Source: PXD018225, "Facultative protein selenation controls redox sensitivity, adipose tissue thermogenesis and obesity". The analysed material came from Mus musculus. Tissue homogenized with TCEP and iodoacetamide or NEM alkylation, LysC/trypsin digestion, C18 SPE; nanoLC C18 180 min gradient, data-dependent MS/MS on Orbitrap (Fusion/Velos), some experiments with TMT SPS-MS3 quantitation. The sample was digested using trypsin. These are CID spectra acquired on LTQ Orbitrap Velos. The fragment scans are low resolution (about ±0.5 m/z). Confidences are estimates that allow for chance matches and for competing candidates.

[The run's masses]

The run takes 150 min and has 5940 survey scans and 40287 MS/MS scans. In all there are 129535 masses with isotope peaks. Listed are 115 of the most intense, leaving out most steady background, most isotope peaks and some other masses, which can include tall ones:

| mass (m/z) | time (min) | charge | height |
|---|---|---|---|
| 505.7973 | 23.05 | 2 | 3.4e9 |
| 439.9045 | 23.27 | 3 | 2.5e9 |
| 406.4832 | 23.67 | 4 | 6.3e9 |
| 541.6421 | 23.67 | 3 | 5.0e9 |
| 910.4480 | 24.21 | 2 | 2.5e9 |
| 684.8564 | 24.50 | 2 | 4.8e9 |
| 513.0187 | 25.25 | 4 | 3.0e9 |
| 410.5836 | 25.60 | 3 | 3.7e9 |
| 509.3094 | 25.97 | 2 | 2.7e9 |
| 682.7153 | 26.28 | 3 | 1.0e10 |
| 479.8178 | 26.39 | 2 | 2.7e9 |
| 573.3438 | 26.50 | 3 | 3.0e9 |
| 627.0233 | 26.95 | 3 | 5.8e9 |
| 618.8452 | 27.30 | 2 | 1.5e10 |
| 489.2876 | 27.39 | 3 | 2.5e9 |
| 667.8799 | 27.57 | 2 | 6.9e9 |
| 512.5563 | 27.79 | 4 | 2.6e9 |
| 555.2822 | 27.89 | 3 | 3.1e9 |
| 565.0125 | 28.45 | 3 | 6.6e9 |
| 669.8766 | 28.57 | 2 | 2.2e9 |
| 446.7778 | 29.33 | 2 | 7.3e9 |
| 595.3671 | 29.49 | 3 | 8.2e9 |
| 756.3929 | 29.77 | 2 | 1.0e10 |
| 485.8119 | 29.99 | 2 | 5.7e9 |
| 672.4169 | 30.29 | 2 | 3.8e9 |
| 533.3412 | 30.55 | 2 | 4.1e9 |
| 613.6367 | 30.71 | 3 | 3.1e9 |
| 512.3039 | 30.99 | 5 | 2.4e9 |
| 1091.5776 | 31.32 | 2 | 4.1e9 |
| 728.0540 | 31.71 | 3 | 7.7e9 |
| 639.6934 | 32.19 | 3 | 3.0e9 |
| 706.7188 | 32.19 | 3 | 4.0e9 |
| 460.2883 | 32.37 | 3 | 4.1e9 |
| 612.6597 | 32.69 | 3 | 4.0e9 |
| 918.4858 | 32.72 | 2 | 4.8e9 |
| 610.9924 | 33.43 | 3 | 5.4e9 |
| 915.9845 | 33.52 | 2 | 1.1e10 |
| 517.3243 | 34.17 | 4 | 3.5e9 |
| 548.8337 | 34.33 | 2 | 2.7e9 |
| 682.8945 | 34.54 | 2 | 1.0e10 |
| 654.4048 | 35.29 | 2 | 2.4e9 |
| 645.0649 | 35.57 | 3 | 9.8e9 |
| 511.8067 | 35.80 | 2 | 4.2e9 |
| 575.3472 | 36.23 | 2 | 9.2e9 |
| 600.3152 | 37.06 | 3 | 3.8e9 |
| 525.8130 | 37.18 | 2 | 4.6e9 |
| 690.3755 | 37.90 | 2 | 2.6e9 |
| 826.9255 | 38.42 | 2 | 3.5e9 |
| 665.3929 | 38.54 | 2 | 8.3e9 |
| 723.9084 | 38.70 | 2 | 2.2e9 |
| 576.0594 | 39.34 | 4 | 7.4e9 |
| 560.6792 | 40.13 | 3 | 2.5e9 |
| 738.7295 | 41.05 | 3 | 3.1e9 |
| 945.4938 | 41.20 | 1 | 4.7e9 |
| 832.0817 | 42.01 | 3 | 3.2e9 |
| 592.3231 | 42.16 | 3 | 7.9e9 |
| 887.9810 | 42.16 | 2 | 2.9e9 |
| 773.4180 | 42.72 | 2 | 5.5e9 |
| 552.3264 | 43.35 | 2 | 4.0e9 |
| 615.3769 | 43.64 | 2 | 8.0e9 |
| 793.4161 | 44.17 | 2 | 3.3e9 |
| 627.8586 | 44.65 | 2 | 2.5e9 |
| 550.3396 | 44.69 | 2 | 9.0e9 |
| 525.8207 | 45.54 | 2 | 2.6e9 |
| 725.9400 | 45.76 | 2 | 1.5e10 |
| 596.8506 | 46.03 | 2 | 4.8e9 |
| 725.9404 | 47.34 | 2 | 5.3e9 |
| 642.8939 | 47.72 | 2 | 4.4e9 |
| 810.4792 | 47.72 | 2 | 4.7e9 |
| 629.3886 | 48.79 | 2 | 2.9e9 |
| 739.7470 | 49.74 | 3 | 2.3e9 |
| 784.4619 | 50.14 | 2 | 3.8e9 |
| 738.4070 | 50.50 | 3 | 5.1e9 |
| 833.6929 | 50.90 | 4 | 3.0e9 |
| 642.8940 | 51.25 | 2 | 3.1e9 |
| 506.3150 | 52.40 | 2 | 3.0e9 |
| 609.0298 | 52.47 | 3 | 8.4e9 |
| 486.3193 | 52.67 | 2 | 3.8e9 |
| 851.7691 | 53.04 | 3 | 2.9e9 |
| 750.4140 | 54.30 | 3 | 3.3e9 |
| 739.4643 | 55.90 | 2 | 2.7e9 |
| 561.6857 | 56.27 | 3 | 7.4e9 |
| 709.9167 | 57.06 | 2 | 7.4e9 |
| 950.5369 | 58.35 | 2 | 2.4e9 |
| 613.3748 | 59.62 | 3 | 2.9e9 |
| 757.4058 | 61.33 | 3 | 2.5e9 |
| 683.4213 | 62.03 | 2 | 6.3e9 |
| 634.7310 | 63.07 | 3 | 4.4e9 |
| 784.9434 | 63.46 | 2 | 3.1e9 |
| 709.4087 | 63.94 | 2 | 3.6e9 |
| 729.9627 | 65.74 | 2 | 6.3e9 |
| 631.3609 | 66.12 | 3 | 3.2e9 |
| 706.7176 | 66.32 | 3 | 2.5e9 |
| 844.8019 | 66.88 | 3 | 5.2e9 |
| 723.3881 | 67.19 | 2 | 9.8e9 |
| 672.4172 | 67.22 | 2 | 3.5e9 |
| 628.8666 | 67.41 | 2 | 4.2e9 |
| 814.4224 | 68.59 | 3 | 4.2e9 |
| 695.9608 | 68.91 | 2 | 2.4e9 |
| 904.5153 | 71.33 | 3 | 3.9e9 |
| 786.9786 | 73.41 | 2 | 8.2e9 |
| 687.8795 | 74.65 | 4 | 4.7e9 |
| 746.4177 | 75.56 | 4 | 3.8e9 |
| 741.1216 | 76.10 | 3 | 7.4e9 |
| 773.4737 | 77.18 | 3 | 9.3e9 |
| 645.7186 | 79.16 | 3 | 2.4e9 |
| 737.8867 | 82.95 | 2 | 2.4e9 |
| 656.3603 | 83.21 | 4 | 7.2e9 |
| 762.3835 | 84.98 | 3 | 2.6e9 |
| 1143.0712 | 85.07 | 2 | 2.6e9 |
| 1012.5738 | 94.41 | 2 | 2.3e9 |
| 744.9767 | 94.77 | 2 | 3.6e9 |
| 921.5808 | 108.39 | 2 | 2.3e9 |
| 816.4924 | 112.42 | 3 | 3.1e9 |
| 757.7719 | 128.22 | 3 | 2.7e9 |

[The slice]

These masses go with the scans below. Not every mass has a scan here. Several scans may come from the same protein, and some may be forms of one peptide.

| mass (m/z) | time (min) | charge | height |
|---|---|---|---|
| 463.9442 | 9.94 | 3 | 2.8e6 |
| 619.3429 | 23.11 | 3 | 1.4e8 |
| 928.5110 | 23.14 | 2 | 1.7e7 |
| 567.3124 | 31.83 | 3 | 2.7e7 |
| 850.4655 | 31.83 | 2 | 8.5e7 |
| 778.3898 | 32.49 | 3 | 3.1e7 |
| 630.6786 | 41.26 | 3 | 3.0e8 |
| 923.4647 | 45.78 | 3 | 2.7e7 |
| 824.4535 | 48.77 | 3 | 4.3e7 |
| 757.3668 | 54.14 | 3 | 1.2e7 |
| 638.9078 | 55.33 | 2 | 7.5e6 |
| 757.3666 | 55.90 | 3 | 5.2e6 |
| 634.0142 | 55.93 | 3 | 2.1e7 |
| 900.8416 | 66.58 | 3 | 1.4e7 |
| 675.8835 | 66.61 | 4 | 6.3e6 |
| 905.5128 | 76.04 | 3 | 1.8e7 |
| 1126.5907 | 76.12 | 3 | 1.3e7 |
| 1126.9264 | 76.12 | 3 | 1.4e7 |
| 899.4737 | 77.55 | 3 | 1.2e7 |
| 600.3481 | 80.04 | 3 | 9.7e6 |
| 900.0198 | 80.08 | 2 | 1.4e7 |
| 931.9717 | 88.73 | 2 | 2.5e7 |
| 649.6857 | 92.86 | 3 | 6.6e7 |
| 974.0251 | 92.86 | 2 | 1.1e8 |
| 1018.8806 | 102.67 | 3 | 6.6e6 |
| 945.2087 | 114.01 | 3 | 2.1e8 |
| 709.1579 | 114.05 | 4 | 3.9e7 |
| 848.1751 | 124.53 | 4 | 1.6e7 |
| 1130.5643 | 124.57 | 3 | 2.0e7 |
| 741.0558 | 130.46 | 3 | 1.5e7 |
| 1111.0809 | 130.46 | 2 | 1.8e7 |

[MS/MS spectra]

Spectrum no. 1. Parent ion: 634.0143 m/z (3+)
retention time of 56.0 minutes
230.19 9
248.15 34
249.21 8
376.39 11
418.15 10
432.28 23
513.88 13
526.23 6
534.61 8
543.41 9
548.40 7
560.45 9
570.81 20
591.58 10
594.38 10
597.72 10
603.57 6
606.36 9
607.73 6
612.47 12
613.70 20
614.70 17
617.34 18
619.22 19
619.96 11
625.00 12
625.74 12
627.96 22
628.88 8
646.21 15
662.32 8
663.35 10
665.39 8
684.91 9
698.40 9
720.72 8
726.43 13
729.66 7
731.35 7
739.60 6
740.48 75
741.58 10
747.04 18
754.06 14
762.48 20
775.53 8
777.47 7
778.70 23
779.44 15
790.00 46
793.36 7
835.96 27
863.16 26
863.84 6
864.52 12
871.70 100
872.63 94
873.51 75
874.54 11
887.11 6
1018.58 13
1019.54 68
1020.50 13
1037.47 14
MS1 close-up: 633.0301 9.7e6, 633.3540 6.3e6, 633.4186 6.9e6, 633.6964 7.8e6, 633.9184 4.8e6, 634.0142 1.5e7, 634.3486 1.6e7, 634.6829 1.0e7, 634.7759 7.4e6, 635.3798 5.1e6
Peptide candidates:
#1 (tmt)-FK(tmt)EYC(nem)PQVFR (0.99)
Source protein: Phosphatidylinositol 5-phosphate 4-kinase type-2 gamma (Pip4k2c, Q91XU3)
Peak annotations:
- b3^2+, 432.28
- b4^2+, 513.88
- y5, 646.21
- b7-H2O^2+, 731.35
- b7^2+, 740.48
- y9^2+, 762.48
- b8^2+, 790.00
- b9^2+, 863.84
- y7, 1037.47

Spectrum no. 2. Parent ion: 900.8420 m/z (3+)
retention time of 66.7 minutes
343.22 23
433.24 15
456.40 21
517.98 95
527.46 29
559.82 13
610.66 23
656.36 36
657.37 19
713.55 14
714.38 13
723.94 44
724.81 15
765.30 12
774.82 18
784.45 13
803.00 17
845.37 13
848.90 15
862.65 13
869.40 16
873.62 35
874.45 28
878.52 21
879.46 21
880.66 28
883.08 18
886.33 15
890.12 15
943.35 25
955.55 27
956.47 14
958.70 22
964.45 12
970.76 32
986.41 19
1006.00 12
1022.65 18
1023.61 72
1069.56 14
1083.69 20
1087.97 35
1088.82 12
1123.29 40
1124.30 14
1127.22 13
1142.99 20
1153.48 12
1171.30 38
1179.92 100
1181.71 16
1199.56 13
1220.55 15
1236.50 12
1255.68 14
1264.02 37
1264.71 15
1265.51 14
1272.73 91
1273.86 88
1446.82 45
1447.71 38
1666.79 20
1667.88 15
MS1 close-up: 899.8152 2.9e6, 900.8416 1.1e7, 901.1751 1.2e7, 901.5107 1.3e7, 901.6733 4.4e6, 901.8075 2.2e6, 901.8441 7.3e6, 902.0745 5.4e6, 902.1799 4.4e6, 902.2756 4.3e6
Peptide candidates:
#1 (tmt)-IIAEGANGPTTPEADK(tmt)IFLER (0.99)
Source protein: Glutamate dehydrogenase 1, mitochondrial (Glud1, P26443)
Peak annotations:
- b1, 343.22
- b2, 456.40
- y6^2+, 517.98
- b3, 527.46
- b4, 656.36
- b4 M+1, 657.37
- b5, 713.55
- y10^2+, 723.94
- y11^2+, 774.82
- b6, 784.45
- y13^2+, 873.62
- b8, 955.55
- b8 M+1, 956.47
- b17^2+, 1069.56
- y18^2+, 1087.97
- y19^2+, 1123.29
- b18^2+, 1142.99
- y20^2+, 1179.92
- b19^2+, 1199.56
- b20^2+, 1264.02
- y10, 1446.82
- y10 M+1, 1447.71
- b15, 1666.79
- b15 M+1, 1667.88

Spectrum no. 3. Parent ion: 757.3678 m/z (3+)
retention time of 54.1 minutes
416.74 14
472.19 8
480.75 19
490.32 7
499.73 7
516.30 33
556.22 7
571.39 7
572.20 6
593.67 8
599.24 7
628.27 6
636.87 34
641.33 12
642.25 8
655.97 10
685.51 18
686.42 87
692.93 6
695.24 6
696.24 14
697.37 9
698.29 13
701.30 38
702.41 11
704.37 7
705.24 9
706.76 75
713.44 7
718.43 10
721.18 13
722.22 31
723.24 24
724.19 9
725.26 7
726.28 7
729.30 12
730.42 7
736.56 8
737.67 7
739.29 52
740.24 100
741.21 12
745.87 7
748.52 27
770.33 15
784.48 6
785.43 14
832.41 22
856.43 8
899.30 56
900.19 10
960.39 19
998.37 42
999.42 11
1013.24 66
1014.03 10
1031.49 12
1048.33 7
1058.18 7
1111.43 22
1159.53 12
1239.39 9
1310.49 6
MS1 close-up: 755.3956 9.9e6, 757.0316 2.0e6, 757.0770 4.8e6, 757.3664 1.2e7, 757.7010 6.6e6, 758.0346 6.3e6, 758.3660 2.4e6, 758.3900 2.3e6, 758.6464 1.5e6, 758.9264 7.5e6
Peptide candidates:
#1 (tmt)-ELNDMQAQLVEEC(nem)THR (0.99)
Source protein: Rho-associated protein kinase 1 (Rock1, P70335)
Peak annotations:
- b5^2+, 416.74
- b2, 472.19
- y7^2+, 499.73
- b7^2+, 516.30
- y8^2+, 556.22
- b8-H2O^2+, 571.39
- b9^2+, 636.87
- y4, 641.33
- y10^2+, 655.97
- b10^2+, 686.42
- b4, 701.30
- b4 M+1, 702.41
- y5, 770.33
- y12^2+, 785.43
- b5, 832.41
- y6, 899.30
- y6 M+1, 900.19
- b6, 960.39
- y7, 998.37
- y7 M+1, 999.42
- b7, 1031.49
- b15^2+, 1048.33
- y8, 1111.43
- b8, 1159.53
- y9, 1239.39
- y10, 1310.49

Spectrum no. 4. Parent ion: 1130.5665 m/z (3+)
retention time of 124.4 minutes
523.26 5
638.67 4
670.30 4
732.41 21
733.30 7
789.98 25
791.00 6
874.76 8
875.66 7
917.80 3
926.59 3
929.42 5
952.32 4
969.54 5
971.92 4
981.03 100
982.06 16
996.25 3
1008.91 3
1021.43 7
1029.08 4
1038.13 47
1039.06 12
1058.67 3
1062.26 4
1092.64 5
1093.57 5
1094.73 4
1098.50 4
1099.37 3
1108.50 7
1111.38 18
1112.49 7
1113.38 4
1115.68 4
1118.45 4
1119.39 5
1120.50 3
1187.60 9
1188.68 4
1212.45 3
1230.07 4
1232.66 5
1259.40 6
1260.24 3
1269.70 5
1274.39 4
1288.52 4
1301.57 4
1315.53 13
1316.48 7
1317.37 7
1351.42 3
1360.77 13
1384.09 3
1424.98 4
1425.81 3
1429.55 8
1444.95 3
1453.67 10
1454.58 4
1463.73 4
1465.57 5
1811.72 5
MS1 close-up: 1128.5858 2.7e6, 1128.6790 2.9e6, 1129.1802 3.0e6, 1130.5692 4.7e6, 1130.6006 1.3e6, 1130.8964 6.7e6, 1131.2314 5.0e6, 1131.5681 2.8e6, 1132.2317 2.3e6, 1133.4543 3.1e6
Peptide candidates:
#1 C(nem)VGVGESDGSIWNPDGIDPK(tmt)ELEDFK(tmt) (0.99)
Source protein: Glutamate dehydrogenase 1, mitochondrial (Glud1, P26443)
Peak annotations:
- b6, 670.30
- y8^2+, 732.41
- y9^2+, 789.98
- b9, 929.42
- y13^2+, 981.03
- y14^2+, 1038.13
- b11-H2O, 1111.38
- b11-H2O M+1, 1112.49
- y16^2+, 1187.60
- b12, 1315.53
- b12 M+1, 1316.48
- y19^2+, 1317.37
- y20^2+, 1360.77
- b13, 1429.55
- y22^2+, 1453.67
- y8, 1463.73
- b17, 1811.72

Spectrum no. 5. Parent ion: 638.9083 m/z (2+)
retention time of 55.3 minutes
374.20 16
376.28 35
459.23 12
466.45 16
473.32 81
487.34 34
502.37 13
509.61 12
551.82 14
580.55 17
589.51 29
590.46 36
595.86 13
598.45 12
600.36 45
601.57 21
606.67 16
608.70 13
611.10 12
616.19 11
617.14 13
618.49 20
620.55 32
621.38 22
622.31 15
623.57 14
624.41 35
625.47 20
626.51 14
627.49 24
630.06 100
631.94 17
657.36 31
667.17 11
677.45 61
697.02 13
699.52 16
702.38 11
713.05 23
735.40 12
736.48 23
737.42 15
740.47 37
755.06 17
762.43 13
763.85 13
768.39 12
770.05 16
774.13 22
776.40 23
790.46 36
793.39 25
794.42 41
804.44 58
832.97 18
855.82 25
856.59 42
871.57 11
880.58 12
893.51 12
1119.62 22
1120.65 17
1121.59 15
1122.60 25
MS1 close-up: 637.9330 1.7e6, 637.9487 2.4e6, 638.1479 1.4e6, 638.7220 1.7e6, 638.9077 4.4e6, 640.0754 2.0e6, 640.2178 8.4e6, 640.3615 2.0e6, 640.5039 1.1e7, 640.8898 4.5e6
Peptide candidates:
#1 (tmt)-GSILGFPK(tmt) (0.99)
Source protein: Glutamate dehydrogenase 1, mitochondrial (Glud1, P26443)
Peak annotations:
- b2, 374.20
- y1, 376.28
- a3, 459.23
- y2, 473.32
- b3, 487.34
- b4, 600.36
- y3, 620.55
- p-H2O^2+, 630.06
- b5, 657.36
- y4, 677.45
- y5, 790.46
- b6, 804.44

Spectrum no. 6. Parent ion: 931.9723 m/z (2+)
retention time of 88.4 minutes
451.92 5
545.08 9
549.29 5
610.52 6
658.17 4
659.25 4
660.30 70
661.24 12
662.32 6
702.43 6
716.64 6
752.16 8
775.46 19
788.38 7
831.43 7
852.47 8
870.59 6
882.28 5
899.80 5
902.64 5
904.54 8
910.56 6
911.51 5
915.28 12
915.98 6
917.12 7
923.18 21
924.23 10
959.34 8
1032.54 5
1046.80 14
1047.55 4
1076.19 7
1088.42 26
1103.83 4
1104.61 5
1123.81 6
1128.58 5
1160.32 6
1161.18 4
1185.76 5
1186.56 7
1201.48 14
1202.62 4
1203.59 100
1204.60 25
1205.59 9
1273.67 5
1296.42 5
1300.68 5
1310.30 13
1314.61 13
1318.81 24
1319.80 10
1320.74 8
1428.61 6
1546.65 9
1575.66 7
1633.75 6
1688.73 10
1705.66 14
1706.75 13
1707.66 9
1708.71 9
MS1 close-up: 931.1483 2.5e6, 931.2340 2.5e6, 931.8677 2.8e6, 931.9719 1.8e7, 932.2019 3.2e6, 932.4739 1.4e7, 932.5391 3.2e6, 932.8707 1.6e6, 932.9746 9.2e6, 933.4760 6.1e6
Peptide candidates:
#1 (tmt)-SC(nem)DGNQELLNFLR (0.99)
Source protein: Tyrosine-protein kinase BAZ1B (Baz1b, Q9Z277)
Peak annotations:
- b2, 545.08
- y4, 549.29
- b3, 660.30
- b3 M+1, 661.24
- y5, 662.32
- y6, 775.46
- b5, 831.43
- y7, 904.54
- p-H2O^2+, 923.18
- b6, 959.34
- y8, 1032.54
- b7, 1088.42
- y9-H2O, 1128.58
- y10-NH3, 1186.56
- b8, 1201.48
- b8 M+1, 1202.62
- y10, 1203.59
- y10 M+1, 1204.60
- y11-H2O, 1300.68
- b9, 1314.61
- y11, 1318.81
- y11 M+1, 1319.80
- b10, 1428.61
- y12, 1546.65
- b11, 1575.66
- b12, 1688.73

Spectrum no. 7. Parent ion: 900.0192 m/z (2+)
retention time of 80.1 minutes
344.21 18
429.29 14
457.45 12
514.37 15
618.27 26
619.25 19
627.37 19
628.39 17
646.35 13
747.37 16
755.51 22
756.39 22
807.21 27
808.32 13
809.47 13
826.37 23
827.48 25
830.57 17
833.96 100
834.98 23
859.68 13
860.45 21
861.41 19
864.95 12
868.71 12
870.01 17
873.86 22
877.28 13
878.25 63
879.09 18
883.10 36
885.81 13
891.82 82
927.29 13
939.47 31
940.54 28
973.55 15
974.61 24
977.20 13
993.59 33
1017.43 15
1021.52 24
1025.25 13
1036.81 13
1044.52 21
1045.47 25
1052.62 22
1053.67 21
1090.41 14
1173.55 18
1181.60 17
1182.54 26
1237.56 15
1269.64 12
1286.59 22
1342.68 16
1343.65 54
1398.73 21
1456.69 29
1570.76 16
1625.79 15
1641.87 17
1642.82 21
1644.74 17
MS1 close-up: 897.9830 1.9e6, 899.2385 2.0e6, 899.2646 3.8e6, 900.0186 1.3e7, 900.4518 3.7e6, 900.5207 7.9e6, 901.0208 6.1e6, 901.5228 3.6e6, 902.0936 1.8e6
Peptide candidates:
#1 (tmt)-NLGLQALLESEQVR (0.99)
Source protein: A-kinase anchor protein 9 (Akap9, Q70FJ1)
Peak annotations:
- b1, 344.21
- a2, 429.29
- b3, 514.37
- y5, 618.27
- b4, 627.37
- y6, 747.37
- b5, 755.51
- b6, 826.37
- y7, 860.45
- p-NH3^2+, 891.82
- b7, 939.47
- y8, 973.55
- y9, 1044.52
- b8, 1052.62
- b9, 1181.60
- y12, 1342.68

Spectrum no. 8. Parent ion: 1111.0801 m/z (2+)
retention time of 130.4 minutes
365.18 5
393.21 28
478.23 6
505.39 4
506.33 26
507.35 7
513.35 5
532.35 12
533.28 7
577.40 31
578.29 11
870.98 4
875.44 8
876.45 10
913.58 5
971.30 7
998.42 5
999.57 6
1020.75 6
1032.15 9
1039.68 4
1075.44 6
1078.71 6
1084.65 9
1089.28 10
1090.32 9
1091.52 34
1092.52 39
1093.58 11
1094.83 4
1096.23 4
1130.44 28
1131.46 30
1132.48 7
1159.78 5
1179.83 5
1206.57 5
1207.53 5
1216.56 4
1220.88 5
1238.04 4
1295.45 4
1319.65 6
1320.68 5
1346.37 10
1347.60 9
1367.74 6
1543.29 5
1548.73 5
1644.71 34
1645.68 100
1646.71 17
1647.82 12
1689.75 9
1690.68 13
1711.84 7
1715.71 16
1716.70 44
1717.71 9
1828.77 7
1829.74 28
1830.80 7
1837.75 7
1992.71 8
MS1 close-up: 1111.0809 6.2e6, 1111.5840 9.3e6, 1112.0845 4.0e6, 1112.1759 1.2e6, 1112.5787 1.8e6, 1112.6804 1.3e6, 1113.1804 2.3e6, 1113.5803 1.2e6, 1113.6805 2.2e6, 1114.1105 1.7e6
Peptide candidates:
#1 (tmt)-YIAPC(nem)LDSELTEFPLR (0.99)
Source protein: SPARC (Sparc, P07214)
Peak annotations:
- a1, 365.18
- b1, 393.21
- a2, 478.23
- b2, 506.33
- b2 M+1, 507.35
- y4, 532.35
- b3, 577.40
- b3 M+1, 578.29
- y7, 875.44
- y9, 1091.52
- b7, 1130.44
- y10, 1206.57
- y11, 1319.65
- y11 M+1, 1320.68
- b9, 1346.37
- y13, 1644.71
- b12, 1689.75
- y14, 1715.71
- y15, 1828.77

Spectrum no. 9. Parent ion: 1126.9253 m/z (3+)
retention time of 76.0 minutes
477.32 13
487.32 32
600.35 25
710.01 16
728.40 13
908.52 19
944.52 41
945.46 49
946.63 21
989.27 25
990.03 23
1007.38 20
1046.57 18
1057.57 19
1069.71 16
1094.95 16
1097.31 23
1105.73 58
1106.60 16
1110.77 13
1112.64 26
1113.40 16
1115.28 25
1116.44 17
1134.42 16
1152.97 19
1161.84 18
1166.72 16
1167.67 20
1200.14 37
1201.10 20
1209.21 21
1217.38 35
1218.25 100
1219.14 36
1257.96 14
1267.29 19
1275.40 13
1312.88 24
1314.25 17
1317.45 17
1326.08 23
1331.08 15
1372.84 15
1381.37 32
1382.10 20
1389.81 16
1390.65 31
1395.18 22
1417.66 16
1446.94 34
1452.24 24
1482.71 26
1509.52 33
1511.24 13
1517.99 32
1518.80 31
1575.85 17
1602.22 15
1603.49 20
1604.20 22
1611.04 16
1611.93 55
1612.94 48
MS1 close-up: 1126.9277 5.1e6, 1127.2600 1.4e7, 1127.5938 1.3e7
Peptide candidates:
#1 (tmt)-DAAIQTDLQSESSQEEVRDTINQLTK(tmt) at M+1 (0.60)
#2 (tmt)-DAAIQTDLQSESSQ(deam)EEVRDTINQLTK(tmt) (0.20)
#3 (tmt)-DAAIQTDLQ(deam)SESSQEEVRDTINQLTK(tmt) (0.10)
Source protein: A-kinase anchor protein 9 (Akap9, Q70FJ1)
Peak annotations for the leading candidate:
- y2, 477.32
- b3, 487.32
- b4, 600.35
- b5, 728.40
- b7, 944.52
- y6 or y14^2+, 945.46
- y15^2+, 989.27
- y7, 1046.57
- b8, 1057.57
- y17^2+, 1097.31
- b19^2+, 1166.72
- b9-H2O, 1167.67
- b20^2+, 1217.38
- y20^2+, 1275.40
- y21^2+, 1326.08
- b22^2+, 1331.08
- y22^2+, 1389.81
- b13, 1575.85

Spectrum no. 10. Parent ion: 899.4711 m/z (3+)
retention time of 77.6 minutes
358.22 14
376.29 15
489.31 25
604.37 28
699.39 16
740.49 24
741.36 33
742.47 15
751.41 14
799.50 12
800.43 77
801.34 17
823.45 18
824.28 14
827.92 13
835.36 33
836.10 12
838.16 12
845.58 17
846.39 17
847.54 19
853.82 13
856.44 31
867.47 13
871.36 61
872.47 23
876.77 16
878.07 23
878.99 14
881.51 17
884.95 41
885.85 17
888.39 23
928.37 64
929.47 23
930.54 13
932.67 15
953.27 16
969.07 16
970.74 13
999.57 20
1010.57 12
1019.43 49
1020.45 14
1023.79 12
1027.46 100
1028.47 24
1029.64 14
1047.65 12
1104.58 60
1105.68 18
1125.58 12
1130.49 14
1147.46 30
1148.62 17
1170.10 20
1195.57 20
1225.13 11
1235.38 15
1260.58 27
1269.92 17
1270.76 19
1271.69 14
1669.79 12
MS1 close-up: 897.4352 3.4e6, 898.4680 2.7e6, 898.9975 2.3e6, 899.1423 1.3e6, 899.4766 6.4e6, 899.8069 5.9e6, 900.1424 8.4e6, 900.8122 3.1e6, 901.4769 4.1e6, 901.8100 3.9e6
Peptide candidates:
#1 (tmt)-QMPIGGDVPALQLQYDHC(nem)K(tmt) (0.99)
Source protein: Utrophin (Utrn, E9Q6R7)
Peak annotations:
- b1, 358.22
- y1, 376.29
- b2, 489.31
- y2, 604.37
- b4, 699.39
- y3, 741.36
- y3 M+1, 742.47
- y9^2+, 751.41
- y11^2+, 835.36
- y4, 856.44
- y12^2+, 884.95
- b7, 928.37
- b7 M+1, 929.47
- y15^2+, 999.57
- b8-NH3, 1010.57
- y5, 1019.43
- y5 M+1, 1020.45
- b8, 1027.46
- b8 M+1, 1028.47
- y17^2+, 1104.58
- y6-NH3, 1130.49
- y6, 1147.46
- y6 M+1, 1148.62
- y18^2+, 1170.10
- b10, 1195.57
- y7, 1260.58
- y11, 1669.79

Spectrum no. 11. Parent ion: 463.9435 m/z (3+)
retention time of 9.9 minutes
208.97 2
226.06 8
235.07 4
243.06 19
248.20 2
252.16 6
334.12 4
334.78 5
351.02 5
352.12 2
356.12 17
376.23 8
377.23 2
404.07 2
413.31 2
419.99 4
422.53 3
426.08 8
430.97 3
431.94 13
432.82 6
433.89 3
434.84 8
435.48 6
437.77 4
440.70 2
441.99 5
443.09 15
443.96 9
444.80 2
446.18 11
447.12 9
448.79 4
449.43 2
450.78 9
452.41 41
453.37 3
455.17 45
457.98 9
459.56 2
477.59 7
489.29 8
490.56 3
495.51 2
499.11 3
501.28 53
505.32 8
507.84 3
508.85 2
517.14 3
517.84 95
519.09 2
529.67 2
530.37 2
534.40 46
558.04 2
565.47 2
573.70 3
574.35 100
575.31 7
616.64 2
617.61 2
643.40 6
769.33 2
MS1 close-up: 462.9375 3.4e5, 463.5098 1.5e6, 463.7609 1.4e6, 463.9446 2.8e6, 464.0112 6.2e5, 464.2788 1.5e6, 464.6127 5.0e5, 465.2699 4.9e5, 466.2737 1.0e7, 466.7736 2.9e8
Peptide candidates:
#1 (tmt)-QQSQALEK(tmt) (0.35)
Source protein: A-kinase anchor protein 9 (Akap9, Q70FJ1), if the peptide is right
Peak annotations:
- y1, 376.23
- y1 M+1, 377.23
- b6^2+, 443.09
- p-H2O^3+, 457.98
- y2, 505.32

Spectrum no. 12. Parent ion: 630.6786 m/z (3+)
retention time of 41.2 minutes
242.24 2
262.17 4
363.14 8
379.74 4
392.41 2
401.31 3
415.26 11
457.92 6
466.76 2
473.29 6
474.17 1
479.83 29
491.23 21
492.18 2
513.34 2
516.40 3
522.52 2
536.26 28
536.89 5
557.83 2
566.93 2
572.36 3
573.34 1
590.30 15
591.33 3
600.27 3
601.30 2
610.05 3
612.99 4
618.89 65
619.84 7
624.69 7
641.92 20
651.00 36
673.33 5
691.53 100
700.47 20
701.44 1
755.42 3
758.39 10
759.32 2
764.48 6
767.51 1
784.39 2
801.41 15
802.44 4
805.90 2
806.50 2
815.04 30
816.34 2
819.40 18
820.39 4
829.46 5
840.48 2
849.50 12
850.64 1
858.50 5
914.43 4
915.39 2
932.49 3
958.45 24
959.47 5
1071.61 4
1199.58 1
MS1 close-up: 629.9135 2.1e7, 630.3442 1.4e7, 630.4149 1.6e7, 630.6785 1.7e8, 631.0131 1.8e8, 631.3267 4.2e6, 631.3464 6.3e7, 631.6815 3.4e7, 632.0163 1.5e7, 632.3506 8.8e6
Peptide candidates:
#1 (tmt)-QSALEAELQTVQTSR (0.99)
Source protein: Utrophin (Utrn, E9Q6R7)
Peak annotations:
- y2, 262.17
- y3, 363.14
- y7-H2O^2+, 401.31
- b6^2+, 415.26
- y4-H2O, 473.29
- y4-H2O M+1, 474.17
- b7^2+, 479.83
- y4, 491.23
- y4 M+1, 492.18
- b3, 516.40
- b8^2+, 536.26
- y5-H2O, 572.36
- y5, 590.30
- b9^2+, 600.27
- b10-H2O^2+, 641.92
- b10^2+, 651.00
- y6-H2O, 673.33
- b11-H2O^2+ or y6, 691.53
- b11^2+, 700.47
- b12-H2O^2+, 755.42
- b5, 758.39
- b5 M+1, 759.32
- b12^2+, 764.48
- a6 or y7-H2O, 801.41
- b13-H2O^2+, 805.90
- b13^2+, 815.04
- y7, 819.40
- y7 M+1, 820.39
- b6, 829.46
- b14-H2O^2+, 849.50
- b14^2+, 858.50
- y8, 932.49
- b7, 958.45
- b7 M+1, 959.47
- b8, 1071.61
- b9, 1199.58

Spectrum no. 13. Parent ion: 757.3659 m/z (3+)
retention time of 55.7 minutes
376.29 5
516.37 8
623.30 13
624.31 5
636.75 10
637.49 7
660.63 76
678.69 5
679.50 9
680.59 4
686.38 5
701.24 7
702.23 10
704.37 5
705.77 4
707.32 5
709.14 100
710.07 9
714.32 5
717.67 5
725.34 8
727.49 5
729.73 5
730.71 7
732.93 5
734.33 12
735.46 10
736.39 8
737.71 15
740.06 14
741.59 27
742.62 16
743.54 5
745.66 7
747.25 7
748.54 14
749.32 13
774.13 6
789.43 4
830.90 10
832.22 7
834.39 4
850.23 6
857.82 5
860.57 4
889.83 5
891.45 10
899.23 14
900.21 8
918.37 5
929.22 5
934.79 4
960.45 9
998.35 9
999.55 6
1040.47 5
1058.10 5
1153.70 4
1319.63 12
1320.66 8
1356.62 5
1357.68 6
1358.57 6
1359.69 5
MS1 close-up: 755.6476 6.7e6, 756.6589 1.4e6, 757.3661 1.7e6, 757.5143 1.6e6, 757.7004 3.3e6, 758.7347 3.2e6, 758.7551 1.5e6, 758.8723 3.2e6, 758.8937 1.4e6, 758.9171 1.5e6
Same precursor as scan 3, but 2 min later. The peaks in common include scan 3's b4, b5, b6, b7^2+, b9^2+, b10^2+, y6 and y7.
Peptide candidates:
#1 (tmt)-ELNDMQAQLVEEC(nem)THR (0.90)
Source protein: Rho-associated protein kinase 1 (Rock1, P70335)
Peak annotations:
- b7^2+, 516.37
- y4-H2O, 623.30
- y4-H2O M+1, 624.31
- b9^2+, 636.75
- b10^2+, 686.38
- b4, 701.24
- b5, 832.22
- y6, 899.23
- y6 M+1, 900.21
- b6, 960.45
- y7, 998.35

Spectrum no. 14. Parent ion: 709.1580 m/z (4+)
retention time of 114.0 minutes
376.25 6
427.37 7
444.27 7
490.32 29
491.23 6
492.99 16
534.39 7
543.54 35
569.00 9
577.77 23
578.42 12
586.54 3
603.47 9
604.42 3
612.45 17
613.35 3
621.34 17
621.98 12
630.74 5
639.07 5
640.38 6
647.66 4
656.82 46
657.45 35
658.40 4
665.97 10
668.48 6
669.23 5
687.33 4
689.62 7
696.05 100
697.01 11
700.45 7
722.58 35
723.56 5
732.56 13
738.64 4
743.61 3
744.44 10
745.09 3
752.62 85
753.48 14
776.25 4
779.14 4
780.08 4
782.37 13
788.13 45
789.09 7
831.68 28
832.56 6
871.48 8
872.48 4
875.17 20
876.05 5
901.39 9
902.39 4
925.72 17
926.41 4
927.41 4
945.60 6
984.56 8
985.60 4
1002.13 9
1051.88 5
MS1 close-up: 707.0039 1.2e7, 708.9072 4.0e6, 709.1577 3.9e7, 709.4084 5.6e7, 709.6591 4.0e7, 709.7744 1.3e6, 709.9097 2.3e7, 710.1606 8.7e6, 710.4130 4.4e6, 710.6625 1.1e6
Peptide candidates:
#1 (tmt)-TIPVSSGITSSALPADYLVEINK(tmt) (0.99)
Source protein: Utrophin (Utrn, E9Q6R7)
Peak annotations:
- y1, 376.25
- b2, 444.27
- y2, 490.32
- y2 M+1, 491.23
- b8^2+, 492.99
- b9^2+, 543.54
- y3, 603.47
- y3 M+1, 604.42
- b11-H2O^2+, 621.34
- b4, 640.38
- b12-H2O^2+, 656.82
- b12^2+, 665.97
- y10^2+, 696.05
- b13^2+, 722.58
- y4, 732.56
- y11^2+, 752.62
- y12^2+, 788.13
- y5 or y13^2+, 831.68
- b7, 871.48
- b7 M+1, 872.48
- y14^2+, 875.17
- y15^2+, 925.72
- b17^2+, 945.60
- b8, 984.56
- b8 M+1, 985.60

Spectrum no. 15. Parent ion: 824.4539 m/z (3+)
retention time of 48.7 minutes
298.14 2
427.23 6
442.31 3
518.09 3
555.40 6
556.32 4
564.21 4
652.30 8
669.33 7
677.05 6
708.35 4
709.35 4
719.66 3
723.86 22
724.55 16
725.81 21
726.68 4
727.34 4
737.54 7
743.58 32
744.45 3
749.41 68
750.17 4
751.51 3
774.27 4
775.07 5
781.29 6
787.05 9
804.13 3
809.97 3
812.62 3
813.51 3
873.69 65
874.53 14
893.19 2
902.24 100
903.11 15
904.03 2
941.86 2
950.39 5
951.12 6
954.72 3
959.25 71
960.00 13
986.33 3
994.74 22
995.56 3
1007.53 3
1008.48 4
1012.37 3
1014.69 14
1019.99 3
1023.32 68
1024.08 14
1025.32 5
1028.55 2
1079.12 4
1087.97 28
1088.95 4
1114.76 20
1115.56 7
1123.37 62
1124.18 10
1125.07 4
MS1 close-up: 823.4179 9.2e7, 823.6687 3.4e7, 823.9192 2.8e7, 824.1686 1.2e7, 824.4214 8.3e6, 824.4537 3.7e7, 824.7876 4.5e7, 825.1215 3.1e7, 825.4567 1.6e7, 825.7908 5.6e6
Relative to scan 2, this peptide measures about 229.16 Da lighter. Shared peaks include that scan's y10^2+, y13^2+, y18^2+ and y19^2+. Moved by the same mass, divided by the ion's charge: that scan's b3 to 298.14, b4 to 427.23, b6 to 555.40, b17^2+ to 954.72.
Peptide candidates:
#1 IIAEGANGPTTPEADK(tmt)IFLER (0.99)
Source protein: Glutamate dehydrogenase 1, mitochondrial (Glud1, P26443)
Peak annotations:
- b3, 298.14
- b4, 427.23
- b6, 555.40
- y4, 564.21
- b7-NH3, 652.30
- b7, 669.33
- b8-H2O, 708.35
- b8-NH3, 709.35
- y10^2+, 723.86
- y18^3+, 725.81
- y19^3+, 749.41
- y20^3+, 787.05
- y13^2+, 873.69
- y14^2+, 902.24
- b17^2+, 954.72
- y15^2+, 959.25
- y16^2+, 994.74
- b11-H2O, 1007.53
- y17^2+, 1023.32
- y18^2+, 1087.97
- y19^2+, 1123.37

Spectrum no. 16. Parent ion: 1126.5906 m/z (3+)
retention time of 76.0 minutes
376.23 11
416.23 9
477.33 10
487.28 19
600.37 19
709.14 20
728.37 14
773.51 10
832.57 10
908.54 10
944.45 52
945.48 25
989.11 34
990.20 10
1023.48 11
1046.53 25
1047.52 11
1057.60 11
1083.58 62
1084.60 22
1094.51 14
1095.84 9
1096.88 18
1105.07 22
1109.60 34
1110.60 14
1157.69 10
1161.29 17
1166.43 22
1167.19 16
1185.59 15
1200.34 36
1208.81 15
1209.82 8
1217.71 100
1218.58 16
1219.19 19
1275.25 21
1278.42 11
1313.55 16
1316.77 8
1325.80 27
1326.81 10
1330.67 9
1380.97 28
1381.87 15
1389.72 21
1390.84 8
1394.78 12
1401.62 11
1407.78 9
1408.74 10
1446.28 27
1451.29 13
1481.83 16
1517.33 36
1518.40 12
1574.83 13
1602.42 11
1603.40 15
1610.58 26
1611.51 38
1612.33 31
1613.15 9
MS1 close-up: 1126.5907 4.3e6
Peptide candidates:
#1 (tmt)-DAAIQTDLQSESSQEEVRDTINQLTK(tmt) (0.99)
Source protein: A-kinase anchor protein 9 (Akap9, Q70FJ1)
Peak annotations:
- y1, 376.23
- b2, 416.23
- y2, 477.33
- b3, 487.28
- b4, 600.37
- y10^2+, 709.14
- b5, 728.37
- y11^2+, 773.51
- y5, 832.57
- b7, 944.45
- y15^2+, 989.11
- y7, 1046.53
- y7 M+1, 1047.52
- b8, 1057.60
- b19-H2O^2+ or a9, 1157.69
- y18^2+, 1161.29
- b19^2+, 1166.43
- b9, 1185.59
- y19^2+, 1217.71
- y20^2+, 1275.25
- y21-H2O^2+, 1316.77
- y21^2+, 1325.80
- b22^2+, 1330.67
- y22^2+, 1389.72
- b23^2+, 1394.78
- b11, 1401.62
- y23^2+, 1446.28
- b24^2+, 1451.29
- y24^2+, 1481.83
- y25^2+, 1517.33

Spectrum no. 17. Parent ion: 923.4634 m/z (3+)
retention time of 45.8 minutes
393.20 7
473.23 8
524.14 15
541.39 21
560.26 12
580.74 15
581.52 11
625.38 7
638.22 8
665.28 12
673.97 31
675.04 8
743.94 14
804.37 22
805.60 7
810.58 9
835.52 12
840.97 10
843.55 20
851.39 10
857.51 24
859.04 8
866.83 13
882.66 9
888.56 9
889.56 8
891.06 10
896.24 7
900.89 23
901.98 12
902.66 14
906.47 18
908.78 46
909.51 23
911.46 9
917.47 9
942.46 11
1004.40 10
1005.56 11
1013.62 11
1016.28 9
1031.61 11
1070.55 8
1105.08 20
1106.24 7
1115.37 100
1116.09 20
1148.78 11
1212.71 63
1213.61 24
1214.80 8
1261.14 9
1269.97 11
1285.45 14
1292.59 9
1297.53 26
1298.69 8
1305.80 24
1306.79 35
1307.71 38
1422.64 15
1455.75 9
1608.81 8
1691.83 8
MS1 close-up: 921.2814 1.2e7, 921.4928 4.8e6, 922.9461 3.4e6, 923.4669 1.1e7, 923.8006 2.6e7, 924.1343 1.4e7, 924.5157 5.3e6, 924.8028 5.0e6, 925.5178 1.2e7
Peptide candidates:
#1 (tmt)-DGASPFISSTTEGENFEQTPLRR (0.99)
Source protein: DENN domain-containing protein 5A (Dennd5a, Q6PAL8)
Peak annotations:
- b3, 473.23
- y4, 541.39
- b4, 560.26
- y9^2+, 580.74
- y5-NH3, 625.38
- y11^2+, 673.97
- b6, 804.37
- b8, 1004.40
- y19^2+, 1105.08
- y20^2+, 1148.78
- y22^2+, 1212.71
- b22^2+, 1297.53
- b12, 1422.64
- b14, 1608.81

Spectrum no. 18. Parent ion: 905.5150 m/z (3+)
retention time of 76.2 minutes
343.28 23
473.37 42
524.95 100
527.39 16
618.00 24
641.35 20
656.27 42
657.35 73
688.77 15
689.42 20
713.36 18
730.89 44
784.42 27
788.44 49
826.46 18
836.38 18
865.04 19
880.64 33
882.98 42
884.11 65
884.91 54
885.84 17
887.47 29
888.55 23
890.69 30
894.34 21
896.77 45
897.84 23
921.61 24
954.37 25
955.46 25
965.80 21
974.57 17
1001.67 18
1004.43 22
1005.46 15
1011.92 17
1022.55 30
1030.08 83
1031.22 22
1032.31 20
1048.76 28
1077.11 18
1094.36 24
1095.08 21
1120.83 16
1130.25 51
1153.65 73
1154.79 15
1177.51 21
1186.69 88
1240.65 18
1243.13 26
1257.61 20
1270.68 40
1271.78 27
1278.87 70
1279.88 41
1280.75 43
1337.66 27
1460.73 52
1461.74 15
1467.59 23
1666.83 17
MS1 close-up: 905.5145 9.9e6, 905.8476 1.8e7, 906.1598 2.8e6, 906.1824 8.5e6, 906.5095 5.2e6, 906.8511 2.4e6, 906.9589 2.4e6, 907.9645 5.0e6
Against scan 2, the neutral mass is about 14.02 Da heavier. Shared peaks include that scan's b1, b3, b4, b5, b6, b8 and b15. Shifted by that mass, divided by the ion's charge: scan 2's b20^2+ to 1270.68, y6^2+ to 524.95, y10 to 1460.73, y10^2+ to 730.89, y13^2+ to 880.64.
Peptide candidates:
#1 (tmt)-IIAEGANGPTTPEADK(tmt)IFLE(me)R (0.85)
Source protein: Glutamate dehydrogenase 1, mitochondrial (Glud1, P26443)
Peak annotations:
- b1, 343.28
- y6^2+, 524.95
- b3, 527.39
- y8^2+, 618.00
- b4, 656.27
- b5, 713.36
- y10^2+, 730.89
- b6, 784.42
- y13^2+, 880.64
- b8, 955.46
- y15^2+, 965.80
- y16^2+, 1001.67
- y17^2+, 1030.08
- y6, 1048.76
- y18^2+, 1094.36
- y19^2+, 1130.25
- b10, 1153.65
- b10 M+1, 1154.79
- y20^2+, 1186.69
- b20^2+, 1270.68
- y10, 1460.73
- y10 M+1, 1461.74
- b15, 1666.83

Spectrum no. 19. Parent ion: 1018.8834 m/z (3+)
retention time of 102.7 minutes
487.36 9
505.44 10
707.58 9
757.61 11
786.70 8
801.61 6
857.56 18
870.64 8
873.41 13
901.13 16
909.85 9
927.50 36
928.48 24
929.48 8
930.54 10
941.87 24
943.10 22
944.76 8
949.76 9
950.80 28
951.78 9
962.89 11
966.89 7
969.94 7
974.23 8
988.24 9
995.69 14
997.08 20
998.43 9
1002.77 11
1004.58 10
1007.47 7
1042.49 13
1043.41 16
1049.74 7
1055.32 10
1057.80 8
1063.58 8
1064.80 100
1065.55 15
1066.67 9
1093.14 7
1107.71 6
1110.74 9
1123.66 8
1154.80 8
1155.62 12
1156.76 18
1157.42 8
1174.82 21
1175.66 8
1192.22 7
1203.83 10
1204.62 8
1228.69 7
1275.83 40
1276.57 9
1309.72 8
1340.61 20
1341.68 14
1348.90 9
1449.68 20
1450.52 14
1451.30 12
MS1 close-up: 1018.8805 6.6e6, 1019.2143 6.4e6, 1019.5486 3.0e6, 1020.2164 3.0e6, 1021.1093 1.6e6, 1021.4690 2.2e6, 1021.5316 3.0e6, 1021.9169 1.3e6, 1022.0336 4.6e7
Peptide candidates:
#1 (tmt)-EQLAEELNK(tmt)AESVIDGYSDEK(tmt) (0.99)
Source protein: A-kinase anchor protein 9 (Akap9, Q70FJ1)
Peak annotations:
- b2 or y2-H2O, 487.36
- y2, 505.44
- b9^2+, 757.61
- b11^2+, 857.56
- b12^2+, 901.13
- y6, 927.50
- y6 M+1, 928.48
- b13^2+, 950.80
- y7, 1042.49
- y15^2+, 1063.58
- b15^2+, 1064.80
- b16^2+, 1093.14
- y8, 1155.62
- b8, 1156.76
- b17^2+, 1174.82
- b19^2+, 1275.83
- y20^2+, 1348.90

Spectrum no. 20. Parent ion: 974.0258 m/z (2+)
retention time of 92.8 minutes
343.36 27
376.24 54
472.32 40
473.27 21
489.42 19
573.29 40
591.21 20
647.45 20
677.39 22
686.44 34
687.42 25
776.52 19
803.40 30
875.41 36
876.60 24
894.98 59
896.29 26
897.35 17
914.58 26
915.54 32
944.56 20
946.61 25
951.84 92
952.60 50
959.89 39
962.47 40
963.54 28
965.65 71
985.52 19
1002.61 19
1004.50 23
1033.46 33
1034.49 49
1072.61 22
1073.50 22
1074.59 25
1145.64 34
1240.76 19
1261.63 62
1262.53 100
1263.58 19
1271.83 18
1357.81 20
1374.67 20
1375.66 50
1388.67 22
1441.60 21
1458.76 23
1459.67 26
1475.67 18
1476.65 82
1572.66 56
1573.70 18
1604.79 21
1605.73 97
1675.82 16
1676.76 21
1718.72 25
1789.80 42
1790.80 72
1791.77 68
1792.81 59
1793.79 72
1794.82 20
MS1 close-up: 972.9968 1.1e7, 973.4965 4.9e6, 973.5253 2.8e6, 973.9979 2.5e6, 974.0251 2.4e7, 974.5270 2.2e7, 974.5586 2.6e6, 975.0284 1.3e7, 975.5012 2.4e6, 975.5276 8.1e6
Peptide candidates:
#1 (tmt)-IETLC(nem)ASC(nem)SALK(tmt) (0.99)
Source protein: Utrophin (Utrn, E9Q6R7)
Peak annotations:
- b1, 343.36
- y1, 376.24
- b2, 472.32
- y2, 489.42
- b3, 573.29
- y4, 647.45
- b4, 686.44
- y5, 875.41
- y5 M+1, 876.60
- b5, 914.58
- y6-H2O, 944.56
- y6, 962.47
- y6 M+1, 963.54
- b6, 985.52
- y7, 1033.46
- b7, 1072.61
- y8, 1261.63
- y9, 1374.67
- b10 or y10-NH3, 1458.76
- y10, 1475.67
- y11, 1604.79

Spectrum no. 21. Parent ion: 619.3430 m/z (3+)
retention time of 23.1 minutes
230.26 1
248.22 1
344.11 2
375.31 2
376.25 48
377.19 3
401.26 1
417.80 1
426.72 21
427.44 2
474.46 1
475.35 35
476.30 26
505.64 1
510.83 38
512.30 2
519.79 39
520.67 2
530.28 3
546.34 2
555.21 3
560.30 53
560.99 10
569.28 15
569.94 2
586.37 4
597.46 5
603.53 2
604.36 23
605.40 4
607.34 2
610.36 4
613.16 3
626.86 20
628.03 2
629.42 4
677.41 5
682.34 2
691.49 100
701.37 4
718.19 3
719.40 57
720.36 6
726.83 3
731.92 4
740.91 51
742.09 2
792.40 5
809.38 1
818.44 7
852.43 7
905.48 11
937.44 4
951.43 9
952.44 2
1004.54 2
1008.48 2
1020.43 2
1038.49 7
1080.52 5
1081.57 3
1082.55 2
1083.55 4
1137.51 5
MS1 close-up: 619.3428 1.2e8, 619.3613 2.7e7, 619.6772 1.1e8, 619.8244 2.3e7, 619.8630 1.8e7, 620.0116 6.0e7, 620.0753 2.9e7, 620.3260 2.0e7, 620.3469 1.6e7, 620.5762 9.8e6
Peptide candidates:
#1 (tmt)-RYSTDVSVDEVK(tmt) (0.90)
Source protein: Glutamate dehydrogenase 1, mitochondrial (Glud1, P26443)
Peak annotations:
- y1, 376.25
- y1 M+1, 377.19
- b5^2+, 426.72
- y2, 475.35
- b7-H2O^2+, 510.83
- b7^2+, 519.79
- y8^2+, 560.30
- b8^2+, 569.28
- y3-H2O, 586.37
- y3, 604.36
- y3 M+1, 605.40
- b9^2+, 626.86
- b10-H2O^2+, 682.34
- b10^2+, 691.49
- y4-H2O, 701.37
- y4, 719.40
- b11^2+, 740.91
- y5, 818.44
- b5, 852.43
- y6, 905.48
- b6, 951.43
- b6 M+1, 952.44
- y7, 1004.54
- b7, 1038.49
- b8, 1137.51

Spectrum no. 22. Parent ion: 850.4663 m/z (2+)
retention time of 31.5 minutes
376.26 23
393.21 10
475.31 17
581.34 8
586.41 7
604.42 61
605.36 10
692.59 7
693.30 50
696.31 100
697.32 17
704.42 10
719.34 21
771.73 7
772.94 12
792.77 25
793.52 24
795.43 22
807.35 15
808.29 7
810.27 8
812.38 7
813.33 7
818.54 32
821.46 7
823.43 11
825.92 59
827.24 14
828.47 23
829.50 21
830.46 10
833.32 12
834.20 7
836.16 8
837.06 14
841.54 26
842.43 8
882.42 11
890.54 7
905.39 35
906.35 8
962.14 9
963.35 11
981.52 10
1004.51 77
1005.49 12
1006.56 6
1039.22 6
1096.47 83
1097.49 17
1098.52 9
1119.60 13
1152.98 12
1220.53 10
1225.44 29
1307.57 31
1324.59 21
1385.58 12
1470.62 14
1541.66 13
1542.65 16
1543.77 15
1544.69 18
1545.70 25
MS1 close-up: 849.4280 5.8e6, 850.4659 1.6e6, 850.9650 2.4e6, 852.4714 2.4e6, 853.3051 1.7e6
Compared with scan 21, the neutral mass is about 156.09 Da lighter. The peaks in common include that scan's y1, y2, y3, y4, y5, y6 and y7. Moved by the same mass: scan 21's b5 to 696.31 (b4 here), b6 to 795.43 (b5 here), b7 to 882.42 (b6 here), b8 to 981.52 (b7 here).
Peptide candidates:
#1 (tmt)-YSTDVSVDEVK(tmt) (0.99)
Source protein: Glutamate dehydrogenase 1, mitochondrial (Glud1, P26443)
Peak annotations:
- y1, 376.26
- b1, 393.21
- y2, 475.31
- b3, 581.34
- y3-H2O, 586.41
- y3, 604.42
- y3 M+1, 605.36
- b4, 696.31
- b4 M+1, 697.32
- y4, 719.34
- b5, 795.43
- y5, 818.54
- p-H2O^2+, 841.54
- b6, 882.42
- y6, 905.39
- y6 M+1, 906.35
- b7-H2O, 963.35
- b7, 981.52
- y7, 1004.51
- y7 M+1, 1005.49
- b8, 1096.47
- b8 M+1, 1097.49
- y8, 1119.60
- y9, 1220.53
- b9, 1225.44
- y10, 1307.57
- b10, 1324.59

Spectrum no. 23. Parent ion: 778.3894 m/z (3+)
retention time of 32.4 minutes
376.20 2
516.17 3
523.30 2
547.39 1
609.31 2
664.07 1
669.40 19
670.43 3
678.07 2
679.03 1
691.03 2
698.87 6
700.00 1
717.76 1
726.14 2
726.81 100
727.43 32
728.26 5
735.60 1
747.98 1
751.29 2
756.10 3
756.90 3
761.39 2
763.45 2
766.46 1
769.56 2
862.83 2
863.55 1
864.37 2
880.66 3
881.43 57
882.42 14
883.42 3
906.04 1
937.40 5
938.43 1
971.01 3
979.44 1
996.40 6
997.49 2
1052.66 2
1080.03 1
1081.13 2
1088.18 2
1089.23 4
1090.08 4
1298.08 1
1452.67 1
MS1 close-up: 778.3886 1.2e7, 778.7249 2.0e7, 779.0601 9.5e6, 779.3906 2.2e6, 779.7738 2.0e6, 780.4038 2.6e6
Peptide candidates:
#1 (tmt)-YSEAAADREDDPNFFK(tmt) (0.99)
Source protein: Glutamate dehydrogenase 1, mitochondrial (Glud1, P26443)
Peak annotations:
- y2, 523.30
- b3, 609.31
- b10^2+, 669.40
- y9^2+, 698.87
- b11^2+, 726.81
- y13^2+, 862.83
- y5, 881.43
- y5 M+1, 882.42
- b7, 937.40
- b7 M+1, 938.43
- y6, 996.40
- y6 M+1, 997.49

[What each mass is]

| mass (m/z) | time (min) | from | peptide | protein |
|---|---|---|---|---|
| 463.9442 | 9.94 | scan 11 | (tmt)-QQSQALEK(tmt) (only a guess) | Akap9, if the peptide is right |
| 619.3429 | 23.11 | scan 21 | (tmt)-RYSTDVSVDEVK(tmt) | Glud1 |
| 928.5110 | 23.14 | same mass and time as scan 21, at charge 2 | (tmt)-RYSTDVSVDEVK(tmt) | Glud1 |
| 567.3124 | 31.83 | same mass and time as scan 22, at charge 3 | (tmt)-YSTDVSVDEVK(tmt) | Glud1 |
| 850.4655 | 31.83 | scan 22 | (tmt)-YSTDVSVDEVK(tmt) | Glud1 |
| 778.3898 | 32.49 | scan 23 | (tmt)-YSEAAADREDDPNFFK(tmt) | Glud1 |
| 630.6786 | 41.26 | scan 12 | (tmt)-QSALEAELQTVQTSR | Utrn |
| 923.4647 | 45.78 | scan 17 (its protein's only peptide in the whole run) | (tmt)-DGASPFISSTTEGENFEQTPLRR | Dennd5a (rests on one peptide) |
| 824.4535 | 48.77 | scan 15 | IIAEGANGPTTPEADK(tmt)IFLER | Glud1 |
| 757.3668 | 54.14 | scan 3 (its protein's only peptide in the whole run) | (tmt)-ELNDMQAQLVEEC(nem)THR | Rock1 (rests on one peptide) |
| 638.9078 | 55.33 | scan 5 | (tmt)-GSILGFPK(tmt) | Glud1 |
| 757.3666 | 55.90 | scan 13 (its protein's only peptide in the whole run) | (tmt)-ELNDMQAQLVEEC(nem)THR | Rock1 (rests on one peptide) |
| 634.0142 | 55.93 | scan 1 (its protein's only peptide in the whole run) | (tmt)-FK(tmt)EYC(nem)PQVFR | Pip4k2c (rests on one peptide) |
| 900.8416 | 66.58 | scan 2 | (tmt)-IIAEGANGPTTPEADK(tmt)IFLER | Glud1 |
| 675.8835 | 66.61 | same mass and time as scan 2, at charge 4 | (tmt)-IIAEGANGPTTPEADK(tmt)IFLER | Glud1 |
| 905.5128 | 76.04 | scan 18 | (tmt)-IIAEGANGPTTPEADK(tmt)IFLE(me)R | Glud1 |
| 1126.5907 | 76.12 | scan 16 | (tmt)-DAAIQTDLQSESSQEEVRDTINQLTK(tmt) | Akap9 |
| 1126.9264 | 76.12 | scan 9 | (tmt)-DAAIQTDLQSESSQEEVRDTINQLTK(tmt) at M+1 (uncertain) | Akap9 |
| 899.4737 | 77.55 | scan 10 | (tmt)-QMPIGGDVPALQLQYDHC(nem)K(tmt) | Utrn |
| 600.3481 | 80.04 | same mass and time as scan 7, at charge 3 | (tmt)-NLGLQALLESEQVR | Akap9 |
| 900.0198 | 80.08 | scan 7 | (tmt)-NLGLQALLESEQVR | Akap9 |
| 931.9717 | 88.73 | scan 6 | (tmt)-SC(nem)DGNQELLNFLR | Baz1b |
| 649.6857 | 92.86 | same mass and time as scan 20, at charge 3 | (tmt)-IETLC(nem)ASC(nem)SALK(tmt) | Utrn |
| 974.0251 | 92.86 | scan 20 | (tmt)-IETLC(nem)ASC(nem)SALK(tmt) | Utrn |
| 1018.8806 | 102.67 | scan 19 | (tmt)-EQLAEELNK(tmt)AESVIDGYSDEK(tmt) | Akap9 |
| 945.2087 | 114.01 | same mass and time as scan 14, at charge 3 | (tmt)-TIPVSSGITSSALPADYLVEINK(tmt) | Utrn |
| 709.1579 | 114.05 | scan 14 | (tmt)-TIPVSSGITSSALPADYLVEINK(tmt) | Utrn |
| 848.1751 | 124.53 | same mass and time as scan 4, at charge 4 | C(nem)VGVGESDGSIWNPDGIDPK(tmt)ELEDFK(tmt) | Glud1 |
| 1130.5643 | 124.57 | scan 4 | C(nem)VGVGESDGSIWNPDGIDPK(tmt)ELEDFK(tmt) | Glud1 |
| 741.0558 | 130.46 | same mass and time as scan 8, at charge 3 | (tmt)-YIAPC(nem)LDSELTEFPLR | Sparc |
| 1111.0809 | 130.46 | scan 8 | (tmt)-YIAPC(nem)LDSELTEFPLR | Sparc |

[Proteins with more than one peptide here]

- Scans 2, 4, 5, 15, 18, 21, 22 and 23: 6 peptides of Glutamate dehydrogenase 1, mitochondrial (Glud1, P26443). These scans cover residues 53-68, 151-162, 327-352, 356-363 and 400-420 of its 558 residues.
- Scans 7, 9, 16 and 19: 3 peptides of A-kinase anchor protein 9 (Akap9, Q70FJ1). These scans cover residues 1871-1891, 2705-2730 and 3186-3199 of its 3797 residues. Scan 11 may belong here too.
- Scans 10, 12, 14 and 20: 4 peptides of Utrophin (Utrn, E9Q6R7). These scans cover residues 855-866, 1856-1878, 2433-2447 and 2583-2601 of its 3430 residues.